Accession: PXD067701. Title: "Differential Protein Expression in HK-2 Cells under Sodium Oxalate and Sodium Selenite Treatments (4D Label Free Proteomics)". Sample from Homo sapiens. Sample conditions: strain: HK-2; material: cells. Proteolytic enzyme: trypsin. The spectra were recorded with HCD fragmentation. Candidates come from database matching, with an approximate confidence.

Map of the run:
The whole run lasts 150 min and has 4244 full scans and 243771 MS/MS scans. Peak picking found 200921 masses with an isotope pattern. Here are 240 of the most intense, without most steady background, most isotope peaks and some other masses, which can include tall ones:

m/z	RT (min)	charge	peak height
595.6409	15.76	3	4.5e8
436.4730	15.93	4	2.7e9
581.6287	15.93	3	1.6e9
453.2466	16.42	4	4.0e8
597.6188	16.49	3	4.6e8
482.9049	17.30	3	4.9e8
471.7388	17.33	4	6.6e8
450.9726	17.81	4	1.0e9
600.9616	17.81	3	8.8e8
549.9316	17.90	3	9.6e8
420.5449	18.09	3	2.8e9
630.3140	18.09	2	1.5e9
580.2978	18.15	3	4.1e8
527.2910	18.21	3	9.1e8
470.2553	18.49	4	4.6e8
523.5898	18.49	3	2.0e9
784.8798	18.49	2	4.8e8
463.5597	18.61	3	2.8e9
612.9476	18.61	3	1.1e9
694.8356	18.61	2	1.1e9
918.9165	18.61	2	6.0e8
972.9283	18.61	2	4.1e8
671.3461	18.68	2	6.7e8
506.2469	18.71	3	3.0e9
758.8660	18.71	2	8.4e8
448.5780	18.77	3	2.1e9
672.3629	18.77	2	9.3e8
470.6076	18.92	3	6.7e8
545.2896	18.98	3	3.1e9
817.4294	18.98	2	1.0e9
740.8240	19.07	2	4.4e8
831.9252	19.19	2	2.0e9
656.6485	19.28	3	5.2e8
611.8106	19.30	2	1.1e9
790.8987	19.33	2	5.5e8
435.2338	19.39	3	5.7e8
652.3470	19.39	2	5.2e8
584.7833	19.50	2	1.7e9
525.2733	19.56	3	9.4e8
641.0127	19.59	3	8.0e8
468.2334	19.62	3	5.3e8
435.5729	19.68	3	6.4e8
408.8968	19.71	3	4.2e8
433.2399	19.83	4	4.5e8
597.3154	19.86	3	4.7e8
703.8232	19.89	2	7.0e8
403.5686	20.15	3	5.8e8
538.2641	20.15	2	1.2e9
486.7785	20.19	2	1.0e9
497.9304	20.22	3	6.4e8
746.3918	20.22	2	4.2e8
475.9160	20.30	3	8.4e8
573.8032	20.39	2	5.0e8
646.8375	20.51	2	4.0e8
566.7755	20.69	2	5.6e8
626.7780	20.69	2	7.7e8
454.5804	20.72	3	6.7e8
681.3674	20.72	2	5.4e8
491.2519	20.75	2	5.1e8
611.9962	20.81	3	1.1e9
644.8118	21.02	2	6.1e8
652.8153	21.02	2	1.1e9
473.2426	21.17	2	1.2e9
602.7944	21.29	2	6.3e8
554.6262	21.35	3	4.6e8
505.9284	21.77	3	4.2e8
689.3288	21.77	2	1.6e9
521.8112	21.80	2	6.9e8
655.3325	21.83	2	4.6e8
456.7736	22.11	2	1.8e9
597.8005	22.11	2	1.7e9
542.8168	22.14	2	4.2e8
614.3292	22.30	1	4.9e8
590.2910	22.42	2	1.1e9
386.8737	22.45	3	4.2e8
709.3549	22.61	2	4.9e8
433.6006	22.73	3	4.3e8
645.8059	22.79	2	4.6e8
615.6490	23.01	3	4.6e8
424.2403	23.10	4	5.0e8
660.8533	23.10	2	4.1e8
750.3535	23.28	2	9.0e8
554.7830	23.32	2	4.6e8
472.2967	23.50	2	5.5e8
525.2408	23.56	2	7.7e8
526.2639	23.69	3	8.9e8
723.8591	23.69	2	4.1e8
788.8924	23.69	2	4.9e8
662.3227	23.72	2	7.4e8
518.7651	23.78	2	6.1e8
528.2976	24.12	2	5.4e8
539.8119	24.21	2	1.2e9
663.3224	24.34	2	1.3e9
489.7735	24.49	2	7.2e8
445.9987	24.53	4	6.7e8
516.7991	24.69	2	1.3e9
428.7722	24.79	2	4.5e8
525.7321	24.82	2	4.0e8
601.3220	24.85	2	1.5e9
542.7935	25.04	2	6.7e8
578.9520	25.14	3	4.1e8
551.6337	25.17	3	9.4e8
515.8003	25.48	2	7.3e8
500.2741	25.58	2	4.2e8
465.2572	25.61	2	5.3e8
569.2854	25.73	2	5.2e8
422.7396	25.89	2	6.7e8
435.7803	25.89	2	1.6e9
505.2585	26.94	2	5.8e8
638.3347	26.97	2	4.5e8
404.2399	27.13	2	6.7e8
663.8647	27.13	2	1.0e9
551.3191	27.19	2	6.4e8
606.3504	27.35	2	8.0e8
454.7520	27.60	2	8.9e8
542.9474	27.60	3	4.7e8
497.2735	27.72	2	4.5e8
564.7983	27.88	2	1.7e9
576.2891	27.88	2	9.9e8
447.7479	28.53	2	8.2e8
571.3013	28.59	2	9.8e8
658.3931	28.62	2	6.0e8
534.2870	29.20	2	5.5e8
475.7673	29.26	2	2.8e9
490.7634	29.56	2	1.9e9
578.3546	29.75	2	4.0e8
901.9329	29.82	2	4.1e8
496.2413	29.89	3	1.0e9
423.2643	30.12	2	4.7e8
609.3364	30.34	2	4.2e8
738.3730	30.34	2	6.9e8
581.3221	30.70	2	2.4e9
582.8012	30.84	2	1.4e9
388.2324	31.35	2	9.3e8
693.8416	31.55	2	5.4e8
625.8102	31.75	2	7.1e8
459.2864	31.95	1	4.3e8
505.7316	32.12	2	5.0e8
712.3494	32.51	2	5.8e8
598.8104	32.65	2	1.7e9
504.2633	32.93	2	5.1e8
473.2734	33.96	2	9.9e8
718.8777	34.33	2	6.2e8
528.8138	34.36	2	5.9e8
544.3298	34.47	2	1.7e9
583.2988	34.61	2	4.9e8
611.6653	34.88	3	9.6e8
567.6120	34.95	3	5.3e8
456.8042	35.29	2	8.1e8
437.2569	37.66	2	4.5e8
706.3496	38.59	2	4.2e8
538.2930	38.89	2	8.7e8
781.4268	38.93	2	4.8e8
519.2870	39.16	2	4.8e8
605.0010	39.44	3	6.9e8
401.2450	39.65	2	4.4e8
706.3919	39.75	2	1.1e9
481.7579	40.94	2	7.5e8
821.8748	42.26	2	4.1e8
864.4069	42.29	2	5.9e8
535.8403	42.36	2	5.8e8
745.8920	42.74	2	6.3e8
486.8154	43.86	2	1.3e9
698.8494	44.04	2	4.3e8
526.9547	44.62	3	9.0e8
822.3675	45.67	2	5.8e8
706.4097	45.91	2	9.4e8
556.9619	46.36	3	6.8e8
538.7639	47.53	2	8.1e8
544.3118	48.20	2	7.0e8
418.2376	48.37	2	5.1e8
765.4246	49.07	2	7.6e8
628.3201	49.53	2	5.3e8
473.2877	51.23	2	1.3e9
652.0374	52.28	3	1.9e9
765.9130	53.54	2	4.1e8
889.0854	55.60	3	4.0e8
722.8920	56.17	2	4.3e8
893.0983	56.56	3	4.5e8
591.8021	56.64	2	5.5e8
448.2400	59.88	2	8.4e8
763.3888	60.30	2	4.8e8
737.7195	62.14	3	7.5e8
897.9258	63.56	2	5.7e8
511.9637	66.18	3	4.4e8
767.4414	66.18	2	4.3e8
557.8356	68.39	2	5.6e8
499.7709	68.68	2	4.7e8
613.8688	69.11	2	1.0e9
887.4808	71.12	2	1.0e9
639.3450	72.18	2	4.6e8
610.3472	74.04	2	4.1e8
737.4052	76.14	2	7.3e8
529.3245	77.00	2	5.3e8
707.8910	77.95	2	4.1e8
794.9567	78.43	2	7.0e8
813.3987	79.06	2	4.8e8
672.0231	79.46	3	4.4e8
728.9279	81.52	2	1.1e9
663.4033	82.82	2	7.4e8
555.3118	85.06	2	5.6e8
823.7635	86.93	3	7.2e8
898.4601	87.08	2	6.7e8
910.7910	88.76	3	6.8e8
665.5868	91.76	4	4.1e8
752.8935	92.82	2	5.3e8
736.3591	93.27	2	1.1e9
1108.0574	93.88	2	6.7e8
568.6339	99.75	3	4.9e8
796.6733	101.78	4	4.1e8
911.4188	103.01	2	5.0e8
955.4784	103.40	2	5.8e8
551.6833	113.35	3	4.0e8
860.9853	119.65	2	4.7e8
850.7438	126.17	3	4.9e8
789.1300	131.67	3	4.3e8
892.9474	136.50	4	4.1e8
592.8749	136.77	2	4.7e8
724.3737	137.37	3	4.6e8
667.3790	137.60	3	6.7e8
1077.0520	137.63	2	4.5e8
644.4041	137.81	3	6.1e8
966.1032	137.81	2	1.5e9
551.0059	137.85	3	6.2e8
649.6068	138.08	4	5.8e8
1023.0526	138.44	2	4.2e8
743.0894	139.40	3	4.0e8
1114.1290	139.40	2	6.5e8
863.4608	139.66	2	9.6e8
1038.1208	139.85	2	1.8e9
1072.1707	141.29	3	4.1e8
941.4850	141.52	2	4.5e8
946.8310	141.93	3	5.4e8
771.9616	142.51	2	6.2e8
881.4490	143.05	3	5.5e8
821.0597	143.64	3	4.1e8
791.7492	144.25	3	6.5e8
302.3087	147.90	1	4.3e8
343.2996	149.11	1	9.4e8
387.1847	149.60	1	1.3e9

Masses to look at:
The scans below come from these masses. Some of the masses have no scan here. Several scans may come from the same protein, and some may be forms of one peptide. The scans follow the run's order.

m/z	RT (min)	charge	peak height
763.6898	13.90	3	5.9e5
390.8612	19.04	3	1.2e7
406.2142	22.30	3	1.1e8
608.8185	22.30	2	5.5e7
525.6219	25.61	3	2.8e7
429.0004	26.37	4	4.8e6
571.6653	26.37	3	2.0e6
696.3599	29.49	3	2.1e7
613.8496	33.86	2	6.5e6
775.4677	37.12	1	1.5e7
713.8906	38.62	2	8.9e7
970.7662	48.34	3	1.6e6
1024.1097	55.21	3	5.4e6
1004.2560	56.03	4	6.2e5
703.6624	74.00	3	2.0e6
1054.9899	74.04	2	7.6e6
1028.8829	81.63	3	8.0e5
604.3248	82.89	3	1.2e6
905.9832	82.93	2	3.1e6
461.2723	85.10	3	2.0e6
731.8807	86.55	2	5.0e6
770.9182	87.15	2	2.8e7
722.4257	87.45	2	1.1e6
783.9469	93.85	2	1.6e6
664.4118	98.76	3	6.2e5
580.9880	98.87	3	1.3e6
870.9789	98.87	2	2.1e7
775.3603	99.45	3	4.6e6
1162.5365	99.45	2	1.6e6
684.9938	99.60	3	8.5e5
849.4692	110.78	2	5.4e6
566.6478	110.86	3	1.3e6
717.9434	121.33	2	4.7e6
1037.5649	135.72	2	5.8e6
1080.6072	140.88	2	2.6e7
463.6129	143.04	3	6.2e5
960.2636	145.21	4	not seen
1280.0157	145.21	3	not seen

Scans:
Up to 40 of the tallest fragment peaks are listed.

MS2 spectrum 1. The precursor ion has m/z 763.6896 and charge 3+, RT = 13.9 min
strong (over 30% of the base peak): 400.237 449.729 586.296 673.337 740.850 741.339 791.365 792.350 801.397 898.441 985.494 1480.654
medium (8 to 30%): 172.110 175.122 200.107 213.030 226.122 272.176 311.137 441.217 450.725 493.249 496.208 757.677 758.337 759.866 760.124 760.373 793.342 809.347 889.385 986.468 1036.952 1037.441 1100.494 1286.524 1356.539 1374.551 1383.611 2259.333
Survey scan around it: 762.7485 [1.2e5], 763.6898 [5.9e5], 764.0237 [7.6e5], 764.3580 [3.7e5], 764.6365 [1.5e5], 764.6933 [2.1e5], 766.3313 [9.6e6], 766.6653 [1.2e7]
Fragment annotation: 172.110: a2, 175.122: y1, 200.107: b2, 226.122: PQ internal, 311.137: b3-NH3, 400.237: y3, 441.217: y8-NH3++, 449.729: y8++, 493.249: y9++, 496.208: PPGED internal, 586.296: y5, 673.337: y6, 740.850: y14++, 757.677: prec-H2O+++, 791.365: b8-H2O, 792.350: b8-NH3, 801.397: y7, 809.347: b8, 889.385: b9-NH3, 898.441: y8, 985.494: y9, 1036.952: y20-NH3++, 1100.494: y10, 1286.524: b13-H2O, 1374.551: b14-NH3, 1383.611: y13, 1480.654: y14
Top candidate: QAQGTGHEPPGEDSPQSGEPQR
Est. probability: 90%

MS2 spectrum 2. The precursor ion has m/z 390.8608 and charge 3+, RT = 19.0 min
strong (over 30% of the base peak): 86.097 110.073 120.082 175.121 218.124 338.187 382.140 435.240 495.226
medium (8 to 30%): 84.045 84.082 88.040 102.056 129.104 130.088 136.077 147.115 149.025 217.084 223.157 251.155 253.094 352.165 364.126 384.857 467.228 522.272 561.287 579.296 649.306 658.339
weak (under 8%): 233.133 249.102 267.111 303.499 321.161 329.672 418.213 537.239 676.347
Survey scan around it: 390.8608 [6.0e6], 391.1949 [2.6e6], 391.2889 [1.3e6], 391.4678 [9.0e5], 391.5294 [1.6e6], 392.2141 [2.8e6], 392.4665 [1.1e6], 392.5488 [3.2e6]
Fragment annotation: 84.045: immonium E-H2O, 86.097: immonium L/I, 88.040: a1, 102.056: immonium E, 110.073: immonium H, 136.077: immonium Y, 175.121: y1, 217.084: a2, 218.124: y3++, 223.157: HI-CO internal, 249.102: EH-H2O internal, 251.155: HI internal, 267.111: EH internal, 321.161: y2-NH3, 329.672: y6-H2O++, 338.187: y2, 364.126: b3-H2O, 382.140: b3, 384.857: prec-H2O+++, 418.213: y3-NH3, 435.240: y3, 467.228: a4, 495.226: b4, 522.272: y4, 561.287: y5-H2O, 579.296: y5, 649.306: b6, 658.339: y6-H2O, 676.347: y6
Top candidate: DEHIPGSPYR
Est. probability: 99%

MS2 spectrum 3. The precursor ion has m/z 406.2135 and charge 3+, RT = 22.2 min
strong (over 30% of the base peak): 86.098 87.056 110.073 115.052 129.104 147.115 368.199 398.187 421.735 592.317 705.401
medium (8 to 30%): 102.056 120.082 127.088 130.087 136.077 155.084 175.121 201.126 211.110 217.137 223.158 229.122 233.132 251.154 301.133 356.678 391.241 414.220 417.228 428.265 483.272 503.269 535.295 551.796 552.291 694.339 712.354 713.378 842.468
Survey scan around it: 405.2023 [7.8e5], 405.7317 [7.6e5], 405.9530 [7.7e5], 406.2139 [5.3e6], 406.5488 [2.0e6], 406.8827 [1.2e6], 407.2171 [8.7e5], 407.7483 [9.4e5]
Fragment annotation: 86.098: immonium L/I, 87.056: a2, 110.073: immonium H, 115.052: b2, 120.082: immonium F, 127.088: GP-CO internal, 129.104: y1-H2O, 130.087: y1-NH3, 136.077: immonium Y, 147.115: y1, 155.084: GP internal, 223.158: HI-CO internal, 251.154: HI internal, 301.133: YH internal, 368.199: y10+++, 391.241: y3, 398.187: PYH internal, 414.220: YHI internal, 421.735: y8++, 503.269: y9++, 535.295: y5, 551.796: y10++, 592.317: y6, 705.401: y7, 842.468: y8
Top candidate: GGPYHIGGSPFK
Est. probability: 99%

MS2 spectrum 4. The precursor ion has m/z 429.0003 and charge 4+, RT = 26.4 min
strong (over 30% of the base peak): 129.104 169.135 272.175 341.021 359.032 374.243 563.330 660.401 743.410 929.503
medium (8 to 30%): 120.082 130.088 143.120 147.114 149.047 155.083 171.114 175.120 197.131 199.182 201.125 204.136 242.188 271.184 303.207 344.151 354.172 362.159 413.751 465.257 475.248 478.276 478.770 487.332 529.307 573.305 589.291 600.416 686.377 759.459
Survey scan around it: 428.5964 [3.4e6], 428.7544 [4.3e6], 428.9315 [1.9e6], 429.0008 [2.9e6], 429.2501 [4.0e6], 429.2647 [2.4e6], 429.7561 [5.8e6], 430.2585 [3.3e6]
Fragment annotation: 175.120: y1, 271.184: y4++, 344.151: b3-H2O, 362.159: b3, 413.751: y7++, 475.248: b4, 478.276: y8++, 529.307: b10++, 563.330: y10++
Top candidate: SHHLLGLEAVDRPLR
Est. probability: 90%

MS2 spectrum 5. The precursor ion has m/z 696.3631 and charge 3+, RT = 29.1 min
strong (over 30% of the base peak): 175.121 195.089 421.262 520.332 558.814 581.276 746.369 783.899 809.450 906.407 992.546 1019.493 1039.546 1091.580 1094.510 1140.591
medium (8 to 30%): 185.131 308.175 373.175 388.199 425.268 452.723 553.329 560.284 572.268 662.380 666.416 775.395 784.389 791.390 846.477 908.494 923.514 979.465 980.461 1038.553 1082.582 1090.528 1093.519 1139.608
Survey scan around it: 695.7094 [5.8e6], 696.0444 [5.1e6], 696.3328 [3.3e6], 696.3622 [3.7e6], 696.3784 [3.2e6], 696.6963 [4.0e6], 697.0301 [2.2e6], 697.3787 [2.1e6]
Fragment annotation: 388.199: b7++, 452.723: b8++, 581.276: b11-H2O++, 662.380: y6, 775.395: b7, 809.450: y7, 1082.582: y10
Top candidate: VSNHSLHETSSVFVDSLTK
Est. probability: 90%

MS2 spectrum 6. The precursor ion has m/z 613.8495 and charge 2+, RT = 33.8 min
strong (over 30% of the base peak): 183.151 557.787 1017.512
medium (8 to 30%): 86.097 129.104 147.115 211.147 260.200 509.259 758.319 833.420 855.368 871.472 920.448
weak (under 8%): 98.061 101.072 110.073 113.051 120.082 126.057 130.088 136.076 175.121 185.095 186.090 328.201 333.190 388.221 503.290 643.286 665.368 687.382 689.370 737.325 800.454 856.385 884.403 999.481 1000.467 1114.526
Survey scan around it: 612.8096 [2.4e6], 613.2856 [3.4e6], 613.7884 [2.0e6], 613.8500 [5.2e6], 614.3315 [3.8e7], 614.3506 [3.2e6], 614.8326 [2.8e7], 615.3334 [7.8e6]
Fragment annotation: 86.097: immonium L/I, 101.072: a2, 129.104: y1-H2O, 130.088: y1-NH3, 147.115: y1, 186.090: b3, 388.221: y4, 800.454: y8, 871.472: y9
Top candidate: GAGGLAIAVEGPSK
Est. probability: 75%
Next best: anything else (confidence 25%)

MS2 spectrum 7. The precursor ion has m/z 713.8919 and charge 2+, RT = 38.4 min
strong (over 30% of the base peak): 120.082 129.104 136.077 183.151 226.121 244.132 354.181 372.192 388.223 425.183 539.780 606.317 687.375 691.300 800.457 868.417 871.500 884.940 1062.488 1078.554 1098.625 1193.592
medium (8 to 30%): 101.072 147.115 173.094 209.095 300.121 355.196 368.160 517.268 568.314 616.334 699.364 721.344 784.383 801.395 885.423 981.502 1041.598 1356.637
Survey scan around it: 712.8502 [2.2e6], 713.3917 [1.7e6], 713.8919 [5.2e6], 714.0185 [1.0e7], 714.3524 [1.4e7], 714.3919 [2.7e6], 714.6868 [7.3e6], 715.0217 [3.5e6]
Fragment annotation: 129.104: y1-H2O, 147.115: y1, 173.094: a2, 368.160: b5-H2O, 388.223: y4, 425.183: b6-H2O, 517.268: y5, 616.334: y6, 687.375: y7, 800.457: y8, 871.500: y9, 1041.598: y11, 1078.554: b13-H2O, 1098.625: y12
Top candidate: EAGAGGLAIAVEGPSK
Est. probability: 99%

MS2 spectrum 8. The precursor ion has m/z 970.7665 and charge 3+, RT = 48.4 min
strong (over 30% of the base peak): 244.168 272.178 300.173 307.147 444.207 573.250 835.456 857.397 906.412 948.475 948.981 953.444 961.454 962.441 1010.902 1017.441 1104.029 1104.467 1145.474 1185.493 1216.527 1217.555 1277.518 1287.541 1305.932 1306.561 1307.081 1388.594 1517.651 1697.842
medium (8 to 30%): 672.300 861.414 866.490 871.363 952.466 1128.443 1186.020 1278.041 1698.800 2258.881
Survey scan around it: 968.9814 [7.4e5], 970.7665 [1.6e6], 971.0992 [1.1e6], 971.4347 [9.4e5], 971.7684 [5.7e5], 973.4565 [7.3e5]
Fragment annotation: 272.178: a2, 300.173: b2, 307.147: y2, 444.207: y3, 573.250: y4, 857.397: y7, 1010.902: y17++, 1017.441: y8, 1128.443: y9-NH3, 1145.474: y9, 1185.493: y19++, 1216.527: y10, 1277.518: y21++, 1287.541: y11, 1388.594: y12, 1517.651: y13
Top candidate: IWGPSYWC(cam)QNTETAAQC(cam)NAVEHC(cam)K
Est. probability: 99%

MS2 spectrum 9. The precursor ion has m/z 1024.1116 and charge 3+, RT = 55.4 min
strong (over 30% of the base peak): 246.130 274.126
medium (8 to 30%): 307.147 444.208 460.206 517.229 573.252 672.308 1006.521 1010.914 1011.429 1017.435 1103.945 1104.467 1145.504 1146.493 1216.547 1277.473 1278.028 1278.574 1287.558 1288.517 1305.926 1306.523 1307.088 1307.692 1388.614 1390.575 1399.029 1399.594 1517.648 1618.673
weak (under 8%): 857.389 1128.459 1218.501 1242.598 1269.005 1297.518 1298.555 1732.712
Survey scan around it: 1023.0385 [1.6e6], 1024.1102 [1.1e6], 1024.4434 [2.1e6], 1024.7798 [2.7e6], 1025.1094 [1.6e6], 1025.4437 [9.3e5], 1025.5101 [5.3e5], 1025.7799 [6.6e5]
Compared with scan 8, this peptide measures about 160.04 Da heavier. Recurring here: scan 8's y4, y7, y8, y10, y11, y12, y13 and y17++. Shifted by that mass: that scan's b2 to 460.206 (b3 here).
Fragment annotation: 246.130: a2, 274.126: b2, 307.147: y2, 444.208: y3, 460.206: b3, 517.229: b4, 573.252: y4, 672.308: y5, 857.389: y7, 1010.914: y17++, 1017.435: y8, 1103.945: y18++, 1128.459: y9-NH3, 1145.504: y9, 1216.547: y10, 1269.005: y21-NH3++, 1287.558: y11, 1297.518: y22-NH3++, 1388.614: y12, 1390.575: y23-NH3++, 1517.648: y13, 1618.673: y14, 1732.712: y15
Top candidate: C(cam)IWGPSYWC(cam)QNTETAAQC(cam)NAVEHC(cam)K
Est. probability: 99%

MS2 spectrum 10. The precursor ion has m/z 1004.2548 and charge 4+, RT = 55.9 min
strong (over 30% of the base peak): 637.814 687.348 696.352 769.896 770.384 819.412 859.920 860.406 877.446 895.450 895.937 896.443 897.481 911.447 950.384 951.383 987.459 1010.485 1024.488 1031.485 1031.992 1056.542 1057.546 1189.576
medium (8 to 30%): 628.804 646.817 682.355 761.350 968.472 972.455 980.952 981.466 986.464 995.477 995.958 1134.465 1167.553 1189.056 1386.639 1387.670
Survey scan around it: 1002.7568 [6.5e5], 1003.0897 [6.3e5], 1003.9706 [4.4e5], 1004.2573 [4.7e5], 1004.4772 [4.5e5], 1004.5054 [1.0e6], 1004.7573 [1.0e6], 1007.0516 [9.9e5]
Fragment annotation: 637.814: b12-H2O++, 646.817: b12++, 687.348: b13-H2O++, 696.352: b13++, 761.350: b14-NH3++, 769.896: b14++, 819.412: b15++, 896.443: y10, 911.447: b17-H2O++, 968.472: b18-NH3++, 972.455: y20-NH3++, 980.952: y20++, 1024.488: y12, 1031.485: y21++, 1031.992: y21++ 13C, 1189.056: y24++
Top candidate: LVSNHSLHETSSVFVDSLTK(carb)ATC(cam)APQHGAPGPGPADASK
Est. probability: 35%
Next best: anything else (confidence 65%)

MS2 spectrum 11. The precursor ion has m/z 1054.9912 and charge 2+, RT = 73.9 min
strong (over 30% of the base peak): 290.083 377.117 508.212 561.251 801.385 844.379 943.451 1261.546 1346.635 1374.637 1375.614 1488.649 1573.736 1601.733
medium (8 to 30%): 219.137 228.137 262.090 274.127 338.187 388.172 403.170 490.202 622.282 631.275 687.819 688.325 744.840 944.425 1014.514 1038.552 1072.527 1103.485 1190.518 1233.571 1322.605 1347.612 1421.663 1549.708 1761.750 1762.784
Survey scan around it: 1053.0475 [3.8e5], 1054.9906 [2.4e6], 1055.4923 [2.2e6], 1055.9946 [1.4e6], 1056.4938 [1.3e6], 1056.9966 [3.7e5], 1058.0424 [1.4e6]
Fragment annotation: 219.137: y2, 228.137: LN internal, 262.090: C(cam)E-CO internal, 274.127: LC(cam) internal, 290.083: C(cam)E internal, 377.117: C(cam)ES internal, 388.172: NLC(cam) internal, 403.170: LC(cam)E internal, 490.202: y4-H2O, 508.212: y4, 561.251: b5, 631.275: b12++, 687.819: b13++, 688.325: b13++ 13C, 744.840: b14++, 801.385: b15++, 844.379: b8, 943.451: b9, 1103.485: b10, 1190.518: b11, 1261.546: b12, 1346.635: a13, 1374.637: b13
Top candidate: GEMSRPGEVC(cam)SALNLC(cam)ESL
Est. probability: 90%

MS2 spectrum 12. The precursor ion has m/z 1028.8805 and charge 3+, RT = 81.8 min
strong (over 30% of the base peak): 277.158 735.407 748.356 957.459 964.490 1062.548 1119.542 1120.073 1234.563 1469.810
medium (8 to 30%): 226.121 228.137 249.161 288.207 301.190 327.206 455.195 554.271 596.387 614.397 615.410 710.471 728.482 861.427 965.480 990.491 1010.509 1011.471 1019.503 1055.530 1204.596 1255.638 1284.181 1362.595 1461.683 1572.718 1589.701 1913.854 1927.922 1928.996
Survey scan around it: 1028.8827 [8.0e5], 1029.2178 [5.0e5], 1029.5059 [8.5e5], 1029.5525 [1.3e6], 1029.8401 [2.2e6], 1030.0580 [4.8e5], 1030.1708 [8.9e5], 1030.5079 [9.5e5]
Fragment annotation: 249.161: a2, 277.158: b2, 554.271: y4, 964.490: y16++, 1062.548: y18++
Top candidate: LYLEGTGINPVPVDLHEQQLSLNQHNR
Est. probability: 60%
Next best: anything else (confidence 40%)

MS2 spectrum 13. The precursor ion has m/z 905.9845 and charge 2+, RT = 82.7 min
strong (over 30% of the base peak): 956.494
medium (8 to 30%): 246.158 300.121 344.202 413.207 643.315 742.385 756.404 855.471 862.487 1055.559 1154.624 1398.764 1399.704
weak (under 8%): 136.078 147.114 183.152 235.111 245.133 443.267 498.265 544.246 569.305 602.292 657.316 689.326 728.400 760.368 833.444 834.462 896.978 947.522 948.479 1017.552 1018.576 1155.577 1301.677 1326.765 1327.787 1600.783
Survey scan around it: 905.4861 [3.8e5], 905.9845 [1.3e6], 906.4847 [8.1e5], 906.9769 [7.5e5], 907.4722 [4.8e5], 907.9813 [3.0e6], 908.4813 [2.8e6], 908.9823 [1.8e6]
Fragment annotation: 183.152: a2, 246.158: y2, 300.121: PDS internal, 344.202: PFV internal, 413.207: b4, 443.267: PFVV internal, 544.246: PDSPF internal, 569.305: y12-NH3++, 602.292: y6, 643.315: PDSPFV internal, 657.316: b6, 689.326: y7, 728.400: a7, 756.404: b7, 760.368: y8, 855.471: b8, 896.978: prec-H2O++, 956.494: y10, 1055.559: y11, 1154.624: y12, 1301.677: y13, 1398.764: y14, 1600.783: y16
Top candidate: IPDSPFVVPVASPSGDAR
Est. probability: 99%

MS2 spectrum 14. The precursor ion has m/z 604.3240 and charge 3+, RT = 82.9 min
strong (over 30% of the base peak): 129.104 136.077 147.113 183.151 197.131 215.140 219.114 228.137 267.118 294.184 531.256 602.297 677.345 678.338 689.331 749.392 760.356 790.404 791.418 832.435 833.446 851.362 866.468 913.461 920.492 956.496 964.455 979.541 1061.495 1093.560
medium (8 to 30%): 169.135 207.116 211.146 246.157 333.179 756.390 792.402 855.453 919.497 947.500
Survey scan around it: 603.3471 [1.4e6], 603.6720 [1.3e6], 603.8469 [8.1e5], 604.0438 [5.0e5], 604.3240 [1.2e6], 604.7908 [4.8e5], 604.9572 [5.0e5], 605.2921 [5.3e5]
Same neutral mass as scan 13, in a different charge state and at about the same time. The peaks in common include that scan's b7, b8, y2, y6, y7, y8 and y10.
Fragment annotation: 183.151: a2, 211.146: b2, 246.157: y2, 602.297: y6, 689.331: y7, 756.390: b7, 760.356: y8, 792.402: y16-NH3++, 855.453: b8, 956.496: y10
Top candidate: IPDSPFVVPVASPSGDAR
Est. probability: 90%

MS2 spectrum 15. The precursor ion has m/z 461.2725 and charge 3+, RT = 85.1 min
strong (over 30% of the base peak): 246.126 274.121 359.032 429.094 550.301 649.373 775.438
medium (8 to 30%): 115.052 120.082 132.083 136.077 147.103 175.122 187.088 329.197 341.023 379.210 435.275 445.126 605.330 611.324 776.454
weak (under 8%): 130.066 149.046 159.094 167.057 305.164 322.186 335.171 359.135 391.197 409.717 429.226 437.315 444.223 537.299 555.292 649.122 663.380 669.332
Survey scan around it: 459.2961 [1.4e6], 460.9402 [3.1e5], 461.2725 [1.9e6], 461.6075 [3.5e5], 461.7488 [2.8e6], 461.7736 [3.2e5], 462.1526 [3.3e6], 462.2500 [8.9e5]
Fragment annotation: 136.077: immonium Y, 175.122: y1, 329.197: y3, 335.171: y6++, 437.315: b4, 444.223: y4, 669.332: y6
Top candidate: IPLLLYPQDGPR
Est. probability: 75%
Next best: anything else (confidence 25%)

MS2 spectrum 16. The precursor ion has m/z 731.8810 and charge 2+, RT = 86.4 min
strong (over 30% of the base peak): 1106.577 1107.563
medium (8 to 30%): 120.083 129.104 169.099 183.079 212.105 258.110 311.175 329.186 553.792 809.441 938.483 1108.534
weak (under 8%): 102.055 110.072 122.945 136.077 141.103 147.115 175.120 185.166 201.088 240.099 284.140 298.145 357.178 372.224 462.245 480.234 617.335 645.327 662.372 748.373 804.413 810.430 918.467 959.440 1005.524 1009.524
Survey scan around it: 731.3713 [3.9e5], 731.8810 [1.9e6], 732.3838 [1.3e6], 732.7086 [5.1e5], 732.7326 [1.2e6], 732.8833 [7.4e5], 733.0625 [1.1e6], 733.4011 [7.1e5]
Fragment annotation: 102.055: a1, 120.083: immonium F, 141.103: PA-CO internal, 169.099: PA internal, 175.120: y1, 183.079: b2-H2O, 201.088: b2, 240.099: b3-H2O, 258.110: b3, 298.145: PAE internal, 329.186: a4, 357.178: b4, 462.245: y3, 553.792: y9++, 645.327: PAEFSI internal, 662.372: y5, 809.441: y6, 938.483: y7, 1009.524: y8, 1106.577: y9
Top candidate: EAGVPAEFSIWTR
Est. probability: 99%

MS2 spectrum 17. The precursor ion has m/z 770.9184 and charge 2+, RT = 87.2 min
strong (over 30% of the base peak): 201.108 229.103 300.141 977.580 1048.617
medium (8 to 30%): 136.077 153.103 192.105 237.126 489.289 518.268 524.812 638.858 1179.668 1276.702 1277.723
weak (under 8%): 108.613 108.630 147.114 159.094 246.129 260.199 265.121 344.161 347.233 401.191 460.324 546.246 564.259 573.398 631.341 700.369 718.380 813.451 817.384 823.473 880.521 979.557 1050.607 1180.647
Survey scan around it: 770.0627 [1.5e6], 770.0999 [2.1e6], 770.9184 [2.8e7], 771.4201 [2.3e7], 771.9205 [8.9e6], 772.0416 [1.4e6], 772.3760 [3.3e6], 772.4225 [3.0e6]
Fragment annotation: 136.077: immonium Y, 147.114: y1, 201.108: PM-CO internal, 229.103: PM internal, 237.126: a2, 260.199: y2, 265.121: b2, 300.141: PMA internal, 344.161: b3-H2O, 347.233: y3, 401.191: TPMA internal, 460.324: y4, 489.289: y9++, 518.268: PGSYL internal, 524.812: y10++, 546.246: b5-H2O, 564.259: b5, 573.398: y5, 638.858: y12++, 880.521: y8, 977.580: y9, 1048.617: y10, 1179.668: y11, 1276.702: y12
Top candidate: YTPMAPGSYLISIK
Est. probability: 99%

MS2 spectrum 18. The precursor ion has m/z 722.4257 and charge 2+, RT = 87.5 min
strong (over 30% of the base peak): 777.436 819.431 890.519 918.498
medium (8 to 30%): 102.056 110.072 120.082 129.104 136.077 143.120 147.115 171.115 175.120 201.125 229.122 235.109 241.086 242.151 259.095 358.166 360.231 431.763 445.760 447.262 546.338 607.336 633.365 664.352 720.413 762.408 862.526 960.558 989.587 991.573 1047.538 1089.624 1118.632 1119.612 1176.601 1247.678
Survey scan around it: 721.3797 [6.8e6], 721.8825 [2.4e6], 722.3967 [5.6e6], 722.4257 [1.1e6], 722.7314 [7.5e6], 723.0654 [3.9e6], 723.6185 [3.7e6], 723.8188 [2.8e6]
Fragment annotation: 102.056: immonium E, 129.104: y1-H2O, 143.120: a2, 147.115: y1, 171.115: b2, 242.151: b3, 960.558: y8
Top candidate: VAALEQQVLMLTK
Est. probability: 90%

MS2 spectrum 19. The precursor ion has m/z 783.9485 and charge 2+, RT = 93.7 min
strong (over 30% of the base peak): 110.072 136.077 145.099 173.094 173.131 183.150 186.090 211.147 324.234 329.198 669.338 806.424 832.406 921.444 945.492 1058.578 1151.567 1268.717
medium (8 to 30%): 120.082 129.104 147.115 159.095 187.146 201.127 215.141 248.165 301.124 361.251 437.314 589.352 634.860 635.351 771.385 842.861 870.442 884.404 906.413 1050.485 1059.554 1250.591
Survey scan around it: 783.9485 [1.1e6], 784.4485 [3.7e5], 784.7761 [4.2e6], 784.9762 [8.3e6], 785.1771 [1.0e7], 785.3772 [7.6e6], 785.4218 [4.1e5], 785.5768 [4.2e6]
Fragment annotation: 136.077: immonium Y, 186.090: b2, 324.234: IPL internal, 329.198: y3, 634.860: y11++, 669.338: y6, 832.406: y7, 945.492: y8, 1058.578: y9, 1268.717: y11
Top candidate: ANIPLLLYPQDGPR
Est. probability: 99%

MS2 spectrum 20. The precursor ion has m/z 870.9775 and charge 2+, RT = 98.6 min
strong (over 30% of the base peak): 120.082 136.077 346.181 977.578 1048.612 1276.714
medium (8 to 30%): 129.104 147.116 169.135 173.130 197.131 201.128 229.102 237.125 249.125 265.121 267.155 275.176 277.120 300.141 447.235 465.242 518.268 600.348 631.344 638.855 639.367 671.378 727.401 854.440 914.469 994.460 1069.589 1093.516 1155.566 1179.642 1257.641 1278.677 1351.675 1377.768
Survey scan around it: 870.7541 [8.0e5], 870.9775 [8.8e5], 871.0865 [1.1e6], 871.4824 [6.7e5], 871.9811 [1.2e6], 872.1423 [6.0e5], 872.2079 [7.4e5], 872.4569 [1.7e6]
Compared with scan 17, this peptide measures about 200.12 Da heavier. Recurring here: that scan's y1, y9, y10, y11, y12 and y12++. Moved by the same mass: that scan's b2 to 465.242 (b4 here).
Fragment annotation: 129.104: y1-H2O, 136.077: immonium Y, 147.116: y1, 173.130: a2, 201.128: b2, 229.102: PM internal, 237.125: TY-CO internal, 265.121: TY internal, 300.141: PMA internal, 346.181: b3-H2O, 447.235: b4-H2O, 465.242: b4, 518.268: PGSYL internal, 638.855: y12++, 977.578: y9, 1048.612: y10, 1179.642: y11, 1276.714: y12, 1377.768: y13
Top candidate: VTYTPMAPGSYLISIK
Est. probability: 90%

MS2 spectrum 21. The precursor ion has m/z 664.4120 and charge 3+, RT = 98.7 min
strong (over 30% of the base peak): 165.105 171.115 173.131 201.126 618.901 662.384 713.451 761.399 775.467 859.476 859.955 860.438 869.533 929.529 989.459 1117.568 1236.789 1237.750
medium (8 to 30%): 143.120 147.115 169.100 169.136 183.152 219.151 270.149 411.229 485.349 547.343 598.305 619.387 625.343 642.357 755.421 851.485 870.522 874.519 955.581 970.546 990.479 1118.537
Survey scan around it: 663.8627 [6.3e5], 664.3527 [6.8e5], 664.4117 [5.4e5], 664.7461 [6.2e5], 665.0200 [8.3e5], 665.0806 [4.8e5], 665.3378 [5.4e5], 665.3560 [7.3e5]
Fragment annotation: 143.120: a2, 147.115: y1, 171.115: b2, 411.229: b4-H2O, 485.349: y4, 625.343: b6-NH3, 642.357: b6, 713.451: y6, 955.581: y8
Top candidate: VASK(carb)NVIPALELVEPIKK
Est. probability: 40%
Next best: anything else (confidence 60%)

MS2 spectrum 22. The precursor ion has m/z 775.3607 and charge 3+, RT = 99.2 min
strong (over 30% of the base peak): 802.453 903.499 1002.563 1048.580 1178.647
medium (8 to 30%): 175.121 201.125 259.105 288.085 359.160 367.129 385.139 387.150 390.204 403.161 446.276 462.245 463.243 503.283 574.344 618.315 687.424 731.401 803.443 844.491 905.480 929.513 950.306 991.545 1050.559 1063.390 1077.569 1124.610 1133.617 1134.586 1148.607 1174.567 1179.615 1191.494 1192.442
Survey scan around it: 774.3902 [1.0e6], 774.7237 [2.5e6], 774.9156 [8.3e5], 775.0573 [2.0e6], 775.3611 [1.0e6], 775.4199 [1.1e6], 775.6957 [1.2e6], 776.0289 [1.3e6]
Fragment annotation: 175.121: y1, 259.105: a3, 446.276: y4, 574.344: y5, 687.424: y6, 802.453: y7, 903.499: y8, 950.306: b9, 1002.563: y9, 1063.390: b10, 1133.617: y10
Top candidate: DNGDVCQDCIQMVTDIQTAVR
Est. probability: 90%

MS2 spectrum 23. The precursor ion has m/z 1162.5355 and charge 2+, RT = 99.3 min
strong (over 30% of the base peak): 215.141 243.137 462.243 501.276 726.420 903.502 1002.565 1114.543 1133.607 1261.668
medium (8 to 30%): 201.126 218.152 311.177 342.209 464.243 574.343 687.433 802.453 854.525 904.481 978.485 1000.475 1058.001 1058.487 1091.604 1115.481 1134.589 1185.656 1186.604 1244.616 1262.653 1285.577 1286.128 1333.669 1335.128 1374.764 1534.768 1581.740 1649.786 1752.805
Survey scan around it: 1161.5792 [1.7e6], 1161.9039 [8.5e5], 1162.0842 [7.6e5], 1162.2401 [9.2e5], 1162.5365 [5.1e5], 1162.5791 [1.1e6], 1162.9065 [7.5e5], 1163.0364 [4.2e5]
The same neutral mass as scan 22, at another charge and at about the same time. The peaks in common include scan 22's y5, y6, y7, y8, y9 and y10.
Fragment annotation: 574.343: y5, 687.433: y6, 802.453: y7, 903.502: y8, 1002.565: y9, 1133.607: y10, 1261.668: y11, 1374.764: y12
Top candidate: DNGDVCQDCIQMVTDIQTAVR
Est. probability: 90%

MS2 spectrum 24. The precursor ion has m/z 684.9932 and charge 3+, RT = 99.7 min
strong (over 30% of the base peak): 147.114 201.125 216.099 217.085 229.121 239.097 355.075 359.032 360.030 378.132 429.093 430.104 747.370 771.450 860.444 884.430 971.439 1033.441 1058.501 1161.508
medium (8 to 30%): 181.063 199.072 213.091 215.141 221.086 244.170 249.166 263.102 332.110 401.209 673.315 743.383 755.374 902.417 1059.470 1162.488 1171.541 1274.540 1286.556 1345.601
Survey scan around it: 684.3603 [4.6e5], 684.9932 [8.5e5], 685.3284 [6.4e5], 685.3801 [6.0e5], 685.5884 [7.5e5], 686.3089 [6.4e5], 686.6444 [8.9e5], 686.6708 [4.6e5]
Fragment annotation: 147.114: y1, 199.072: b2-NH3, 216.099: b2, 244.170: y2, 673.315: y11++, 902.417: y7, 1033.441: y8, 1161.508: y9, 1345.601: y11
Top candidate: SQYSEIAIQMMMHMQPK
Est. probability: 90%

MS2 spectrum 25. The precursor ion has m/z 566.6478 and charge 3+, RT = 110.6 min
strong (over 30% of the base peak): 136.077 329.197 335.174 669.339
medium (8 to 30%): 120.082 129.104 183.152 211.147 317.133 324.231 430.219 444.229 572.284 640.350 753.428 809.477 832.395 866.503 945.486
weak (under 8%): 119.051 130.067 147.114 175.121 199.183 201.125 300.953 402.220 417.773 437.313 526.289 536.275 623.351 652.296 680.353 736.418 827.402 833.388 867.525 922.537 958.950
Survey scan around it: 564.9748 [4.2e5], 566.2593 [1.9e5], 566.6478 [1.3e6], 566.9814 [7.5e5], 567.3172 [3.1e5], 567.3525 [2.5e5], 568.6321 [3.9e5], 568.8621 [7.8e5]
Against scan 19, the neutral mass is about 131.04 Da heavier. The peaks in common include scan 19's y3, y6, y7 and y8. Shifted by that mass: that scan's b2 to 317.133 (b3 here).
Fragment annotation: 136.077: immonium Y, 175.121: y1, 183.152: IP-CO internal, 211.147: IP internal, 317.133: b3, 324.231: IPL internal, 329.197: y3, 335.174: y6++, 402.220: a4, 430.219: b4, 444.229: y4, 572.284: y5, 640.350: b6, 652.296: y6-NH3, 669.339: y6, 736.418: b7-NH3, 753.428: b7, 832.395: y7, 866.503: b8, 945.486: y8
Top candidate: MANIPLLLYPQDGPR
Est. probability: 99%

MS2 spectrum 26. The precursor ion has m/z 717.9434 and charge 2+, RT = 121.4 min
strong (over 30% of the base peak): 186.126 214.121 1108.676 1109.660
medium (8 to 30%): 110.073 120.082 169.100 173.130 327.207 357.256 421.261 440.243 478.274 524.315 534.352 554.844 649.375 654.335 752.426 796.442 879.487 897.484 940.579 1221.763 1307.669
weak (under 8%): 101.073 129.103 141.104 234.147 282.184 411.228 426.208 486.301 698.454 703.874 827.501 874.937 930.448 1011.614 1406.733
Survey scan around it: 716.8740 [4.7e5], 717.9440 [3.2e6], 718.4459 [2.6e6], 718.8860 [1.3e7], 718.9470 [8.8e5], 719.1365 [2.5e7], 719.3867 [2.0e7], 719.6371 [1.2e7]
Fragment annotation: 129.103: y1-H2O, 141.104: PA-CO internal, 169.100: PA internal, 186.126: a2, 214.121: b2, 282.184: IPA internal, 327.207: b3, 357.256: y3, 411.228: PALE internal, 478.274: b5-NH3, 486.301: y4, 524.315: PALEL internal, 554.844: y10++, 698.454: y6, 827.501: y7, 940.579: y8, 1011.614: y9, 1108.676: y10, 1221.763: y11
Top candidate: NVIPALELVEPIK
Est. probability: 99%

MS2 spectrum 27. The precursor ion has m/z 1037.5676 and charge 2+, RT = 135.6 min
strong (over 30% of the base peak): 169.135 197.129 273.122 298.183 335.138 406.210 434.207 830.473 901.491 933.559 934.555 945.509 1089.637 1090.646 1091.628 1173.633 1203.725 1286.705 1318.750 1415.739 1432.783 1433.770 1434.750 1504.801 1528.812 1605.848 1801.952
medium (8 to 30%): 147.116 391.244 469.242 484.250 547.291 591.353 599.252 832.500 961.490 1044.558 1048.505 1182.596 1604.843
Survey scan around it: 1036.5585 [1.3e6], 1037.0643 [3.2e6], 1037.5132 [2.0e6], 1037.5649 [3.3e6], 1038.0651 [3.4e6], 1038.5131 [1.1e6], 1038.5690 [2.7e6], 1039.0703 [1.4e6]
Fragment annotation: none made
Top candidate: no confident match

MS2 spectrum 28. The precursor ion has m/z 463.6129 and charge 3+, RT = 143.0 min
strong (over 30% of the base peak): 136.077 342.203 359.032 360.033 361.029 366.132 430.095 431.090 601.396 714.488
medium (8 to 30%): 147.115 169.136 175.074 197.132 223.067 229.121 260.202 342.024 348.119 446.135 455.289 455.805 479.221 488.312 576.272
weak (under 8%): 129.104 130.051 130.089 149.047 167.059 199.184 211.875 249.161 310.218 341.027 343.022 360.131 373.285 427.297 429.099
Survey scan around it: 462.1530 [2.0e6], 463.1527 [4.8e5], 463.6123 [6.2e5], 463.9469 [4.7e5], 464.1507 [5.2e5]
Fragment annotation: 129.104: y1-H2O, 130.089: y1-NH3, 136.077: immonium Y, 147.115: y1, 175.074: a2, 260.202: y2, 310.218: LPV internal, 342.203: ILD internal, 348.119: b3-H2O, 366.132: b3, 373.285: y3, 455.289: ILDI internal, 455.805: y8++, 479.221: b4, 488.312: y4, 576.272: b5, 601.396: y5, 714.488: y6
Top candidate: DSYLPVILDIIK
Est. probability: 99%

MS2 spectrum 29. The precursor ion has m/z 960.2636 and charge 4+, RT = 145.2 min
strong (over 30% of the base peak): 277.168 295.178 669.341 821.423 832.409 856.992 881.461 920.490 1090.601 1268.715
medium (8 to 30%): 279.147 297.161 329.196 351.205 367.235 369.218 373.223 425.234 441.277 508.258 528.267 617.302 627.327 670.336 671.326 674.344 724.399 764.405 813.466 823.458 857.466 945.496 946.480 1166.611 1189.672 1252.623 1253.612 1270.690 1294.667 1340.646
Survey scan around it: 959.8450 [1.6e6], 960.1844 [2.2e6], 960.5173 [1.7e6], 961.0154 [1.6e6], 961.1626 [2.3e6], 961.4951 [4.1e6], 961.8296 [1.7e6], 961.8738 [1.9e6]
Fragment annotation: 329.196: y3, 617.302: b11-NH3++, 669.341: y6, 832.409: y7, 857.466: y15++, 945.496: y8, 1268.715: y11, 1294.667: y23++
Top candidate: (pyro)-QLESNKIPELDMTEVVAPFM(ox)ANIPLLLYPQDGPR
Est. probability: 50%
Next best: (pyro)-QLESNKIPELDM(ox)TEVVAPFMANIPLLLYPQDGPR (confidence 10%); anything else (confidence 40%)
Same sequence; the site is what is uncertain.

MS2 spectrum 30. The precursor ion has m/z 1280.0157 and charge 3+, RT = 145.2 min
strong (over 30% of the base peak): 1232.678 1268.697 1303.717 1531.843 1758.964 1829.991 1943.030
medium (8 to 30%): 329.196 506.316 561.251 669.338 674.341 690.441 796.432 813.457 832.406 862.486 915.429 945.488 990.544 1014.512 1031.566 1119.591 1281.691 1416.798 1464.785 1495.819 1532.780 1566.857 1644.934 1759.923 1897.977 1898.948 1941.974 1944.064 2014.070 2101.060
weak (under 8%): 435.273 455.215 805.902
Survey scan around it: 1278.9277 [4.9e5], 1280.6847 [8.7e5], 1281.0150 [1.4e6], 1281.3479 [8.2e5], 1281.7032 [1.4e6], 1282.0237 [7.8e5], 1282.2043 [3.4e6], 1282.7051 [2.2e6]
Fragment annotation: 329.196: y3, 455.215: PELD internal, 561.251: PFMAN internal, 669.338: y6, 674.341: PFMANI internal, 796.432: b7, 832.406: y7, 945.488: y8, 1268.697: y11, 1495.819: y13, 1566.857: y14
Top candidate: (pyro)-QLESNKIPELDM(ox)TEVVAPFMANIPLLLYPQDGPR
Est. probability: 35%
Next best: (pyro)-QLESNKIPELDMTEVVAPFM(ox)ANIPLLLYPQDGPR (confidence 25%); anything else (confidence 40%)
Same sequence; the site is what is uncertain.

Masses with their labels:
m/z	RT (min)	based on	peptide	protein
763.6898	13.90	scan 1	QAQGTGHEPPGEDSPQSGEPQR	TBC1D2
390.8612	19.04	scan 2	DEHIPGSPYR	FLNA
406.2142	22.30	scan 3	GGPYHIGGSPFK	FLNA
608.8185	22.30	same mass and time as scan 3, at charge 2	GGPYHIGGSPFK	FLNA
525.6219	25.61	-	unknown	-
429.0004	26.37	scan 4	SHHLLGLEAVDRPLR	TBC1D2
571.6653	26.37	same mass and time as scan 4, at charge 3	SHHLLGLEAVDRPLR	TBC1D2
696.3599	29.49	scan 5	VSNHSLHETSSVFVDSLTK	FLNA
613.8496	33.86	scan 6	GAGGLAIAVEGPSK (uncertain)	FLNA, if the peptide is right
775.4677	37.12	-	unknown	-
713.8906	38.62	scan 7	EAGAGGLAIAVEGPSK	FLNA
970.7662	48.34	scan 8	IWGPSYWC(cam)QNTETAAQC(cam)NAVEHC(cam)K	PSAP
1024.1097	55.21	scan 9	C(cam)IWGPSYWC(cam)QNTETAAQC(cam)NAVEHC(cam)K	PSAP
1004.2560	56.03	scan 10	LVSNHSLHETSSVFVDSLTK(carb)ATC(cam)APQHGAPGPGPADASK (only a guess)	FLNA, if the peptide is right
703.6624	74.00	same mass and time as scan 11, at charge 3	GEMSRPGEVC(cam)SALNLC(cam)ESL	PSAP
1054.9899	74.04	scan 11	GEMSRPGEVC(cam)SALNLC(cam)ESL	PSAP
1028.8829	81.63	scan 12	LYLEGTGINPVPVDLHEQQLSLNQHNR (uncertain)	NADK2, if the peptide is right
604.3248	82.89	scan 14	IPDSPFVVPVASPSGDAR	FLNA
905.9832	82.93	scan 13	IPDSPFVVPVASPSGDAR	FLNA
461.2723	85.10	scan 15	IPLLLYPQDGPR (uncertain)	PSAP, if the peptide is right
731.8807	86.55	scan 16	EAGVPAEFSIWTR	FLNA (or a close relative)
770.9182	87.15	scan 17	YTPMAPGSYLISIK	FLNA
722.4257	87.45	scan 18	VAALEQQVLMLTK	TBC1D2
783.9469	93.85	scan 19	ANIPLLLYPQDGPR	PSAP
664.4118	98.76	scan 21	VASK(carb)NVIPALELVEPIKK (only a guess)	PSAP, if the peptide is right
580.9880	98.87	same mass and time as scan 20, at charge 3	VTYTPMAPGSYLISIK	FLNA
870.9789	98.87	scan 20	VTYTPMAPGSYLISIK	FLNA
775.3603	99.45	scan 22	DNGDVCQDCIQMVTDIQTAVR	PSAP
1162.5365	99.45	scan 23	DNGDVCQDCIQMVTDIQTAVR	PSAP
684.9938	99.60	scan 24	SQYSEIAIQMMMHMQPK	PSAP
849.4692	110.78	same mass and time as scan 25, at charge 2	MANIPLLLYPQDGPR	PSAP
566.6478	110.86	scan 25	MANIPLLLYPQDGPR	PSAP
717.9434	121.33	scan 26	NVIPALELVEPIK	PSAP
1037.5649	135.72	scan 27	unknown	-
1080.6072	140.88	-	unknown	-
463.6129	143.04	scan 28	DSYLPVILDIIK	PSAP
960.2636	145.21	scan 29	(pyro)-QLESNKIPELDMTEVVAPFM(ox)ANIPLLLYPQDGPR (only a guess)	PSAP, if the peptide is right
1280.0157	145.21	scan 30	(pyro)-QLESNKIPELDM(ox)TEVVAPFMANIPLLLYPQDGPR (only a guess)	PSAP, if the peptide is right

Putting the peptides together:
- Scans 1, 4 and 18: 3 peptides of TBC1 domain family member 2A (TBC1D2, Q9BYX2). These scans cover residues 227-248, 308-320 and 589-603 of its 928 residues.
- Scans 2, 3, 5, 7, 13, 14, 16, 17 and 20: 8 peptides of Filamin-A (FLNA, P21333). These scans cover residues 2252-2280, 2316-2333, 2485-2500, 2502-2513, 2522-2540 and 2634-2643 of its 2647 residues. 1 of the peptides could also come from a close relative. Scans 6 and 10 may belong here too.
- Scans 8, 9, 11, 19, 22, 23, 24, 25, 26 and 28: 9 peptides of Prosaposin (PSAP, P07602). These scans cover residues 111-141, 172-186, 193-213, 246-262, 291-303 and 495-519 of its 524 residues. Scans 15, 21, 29 and 30 may belong here too.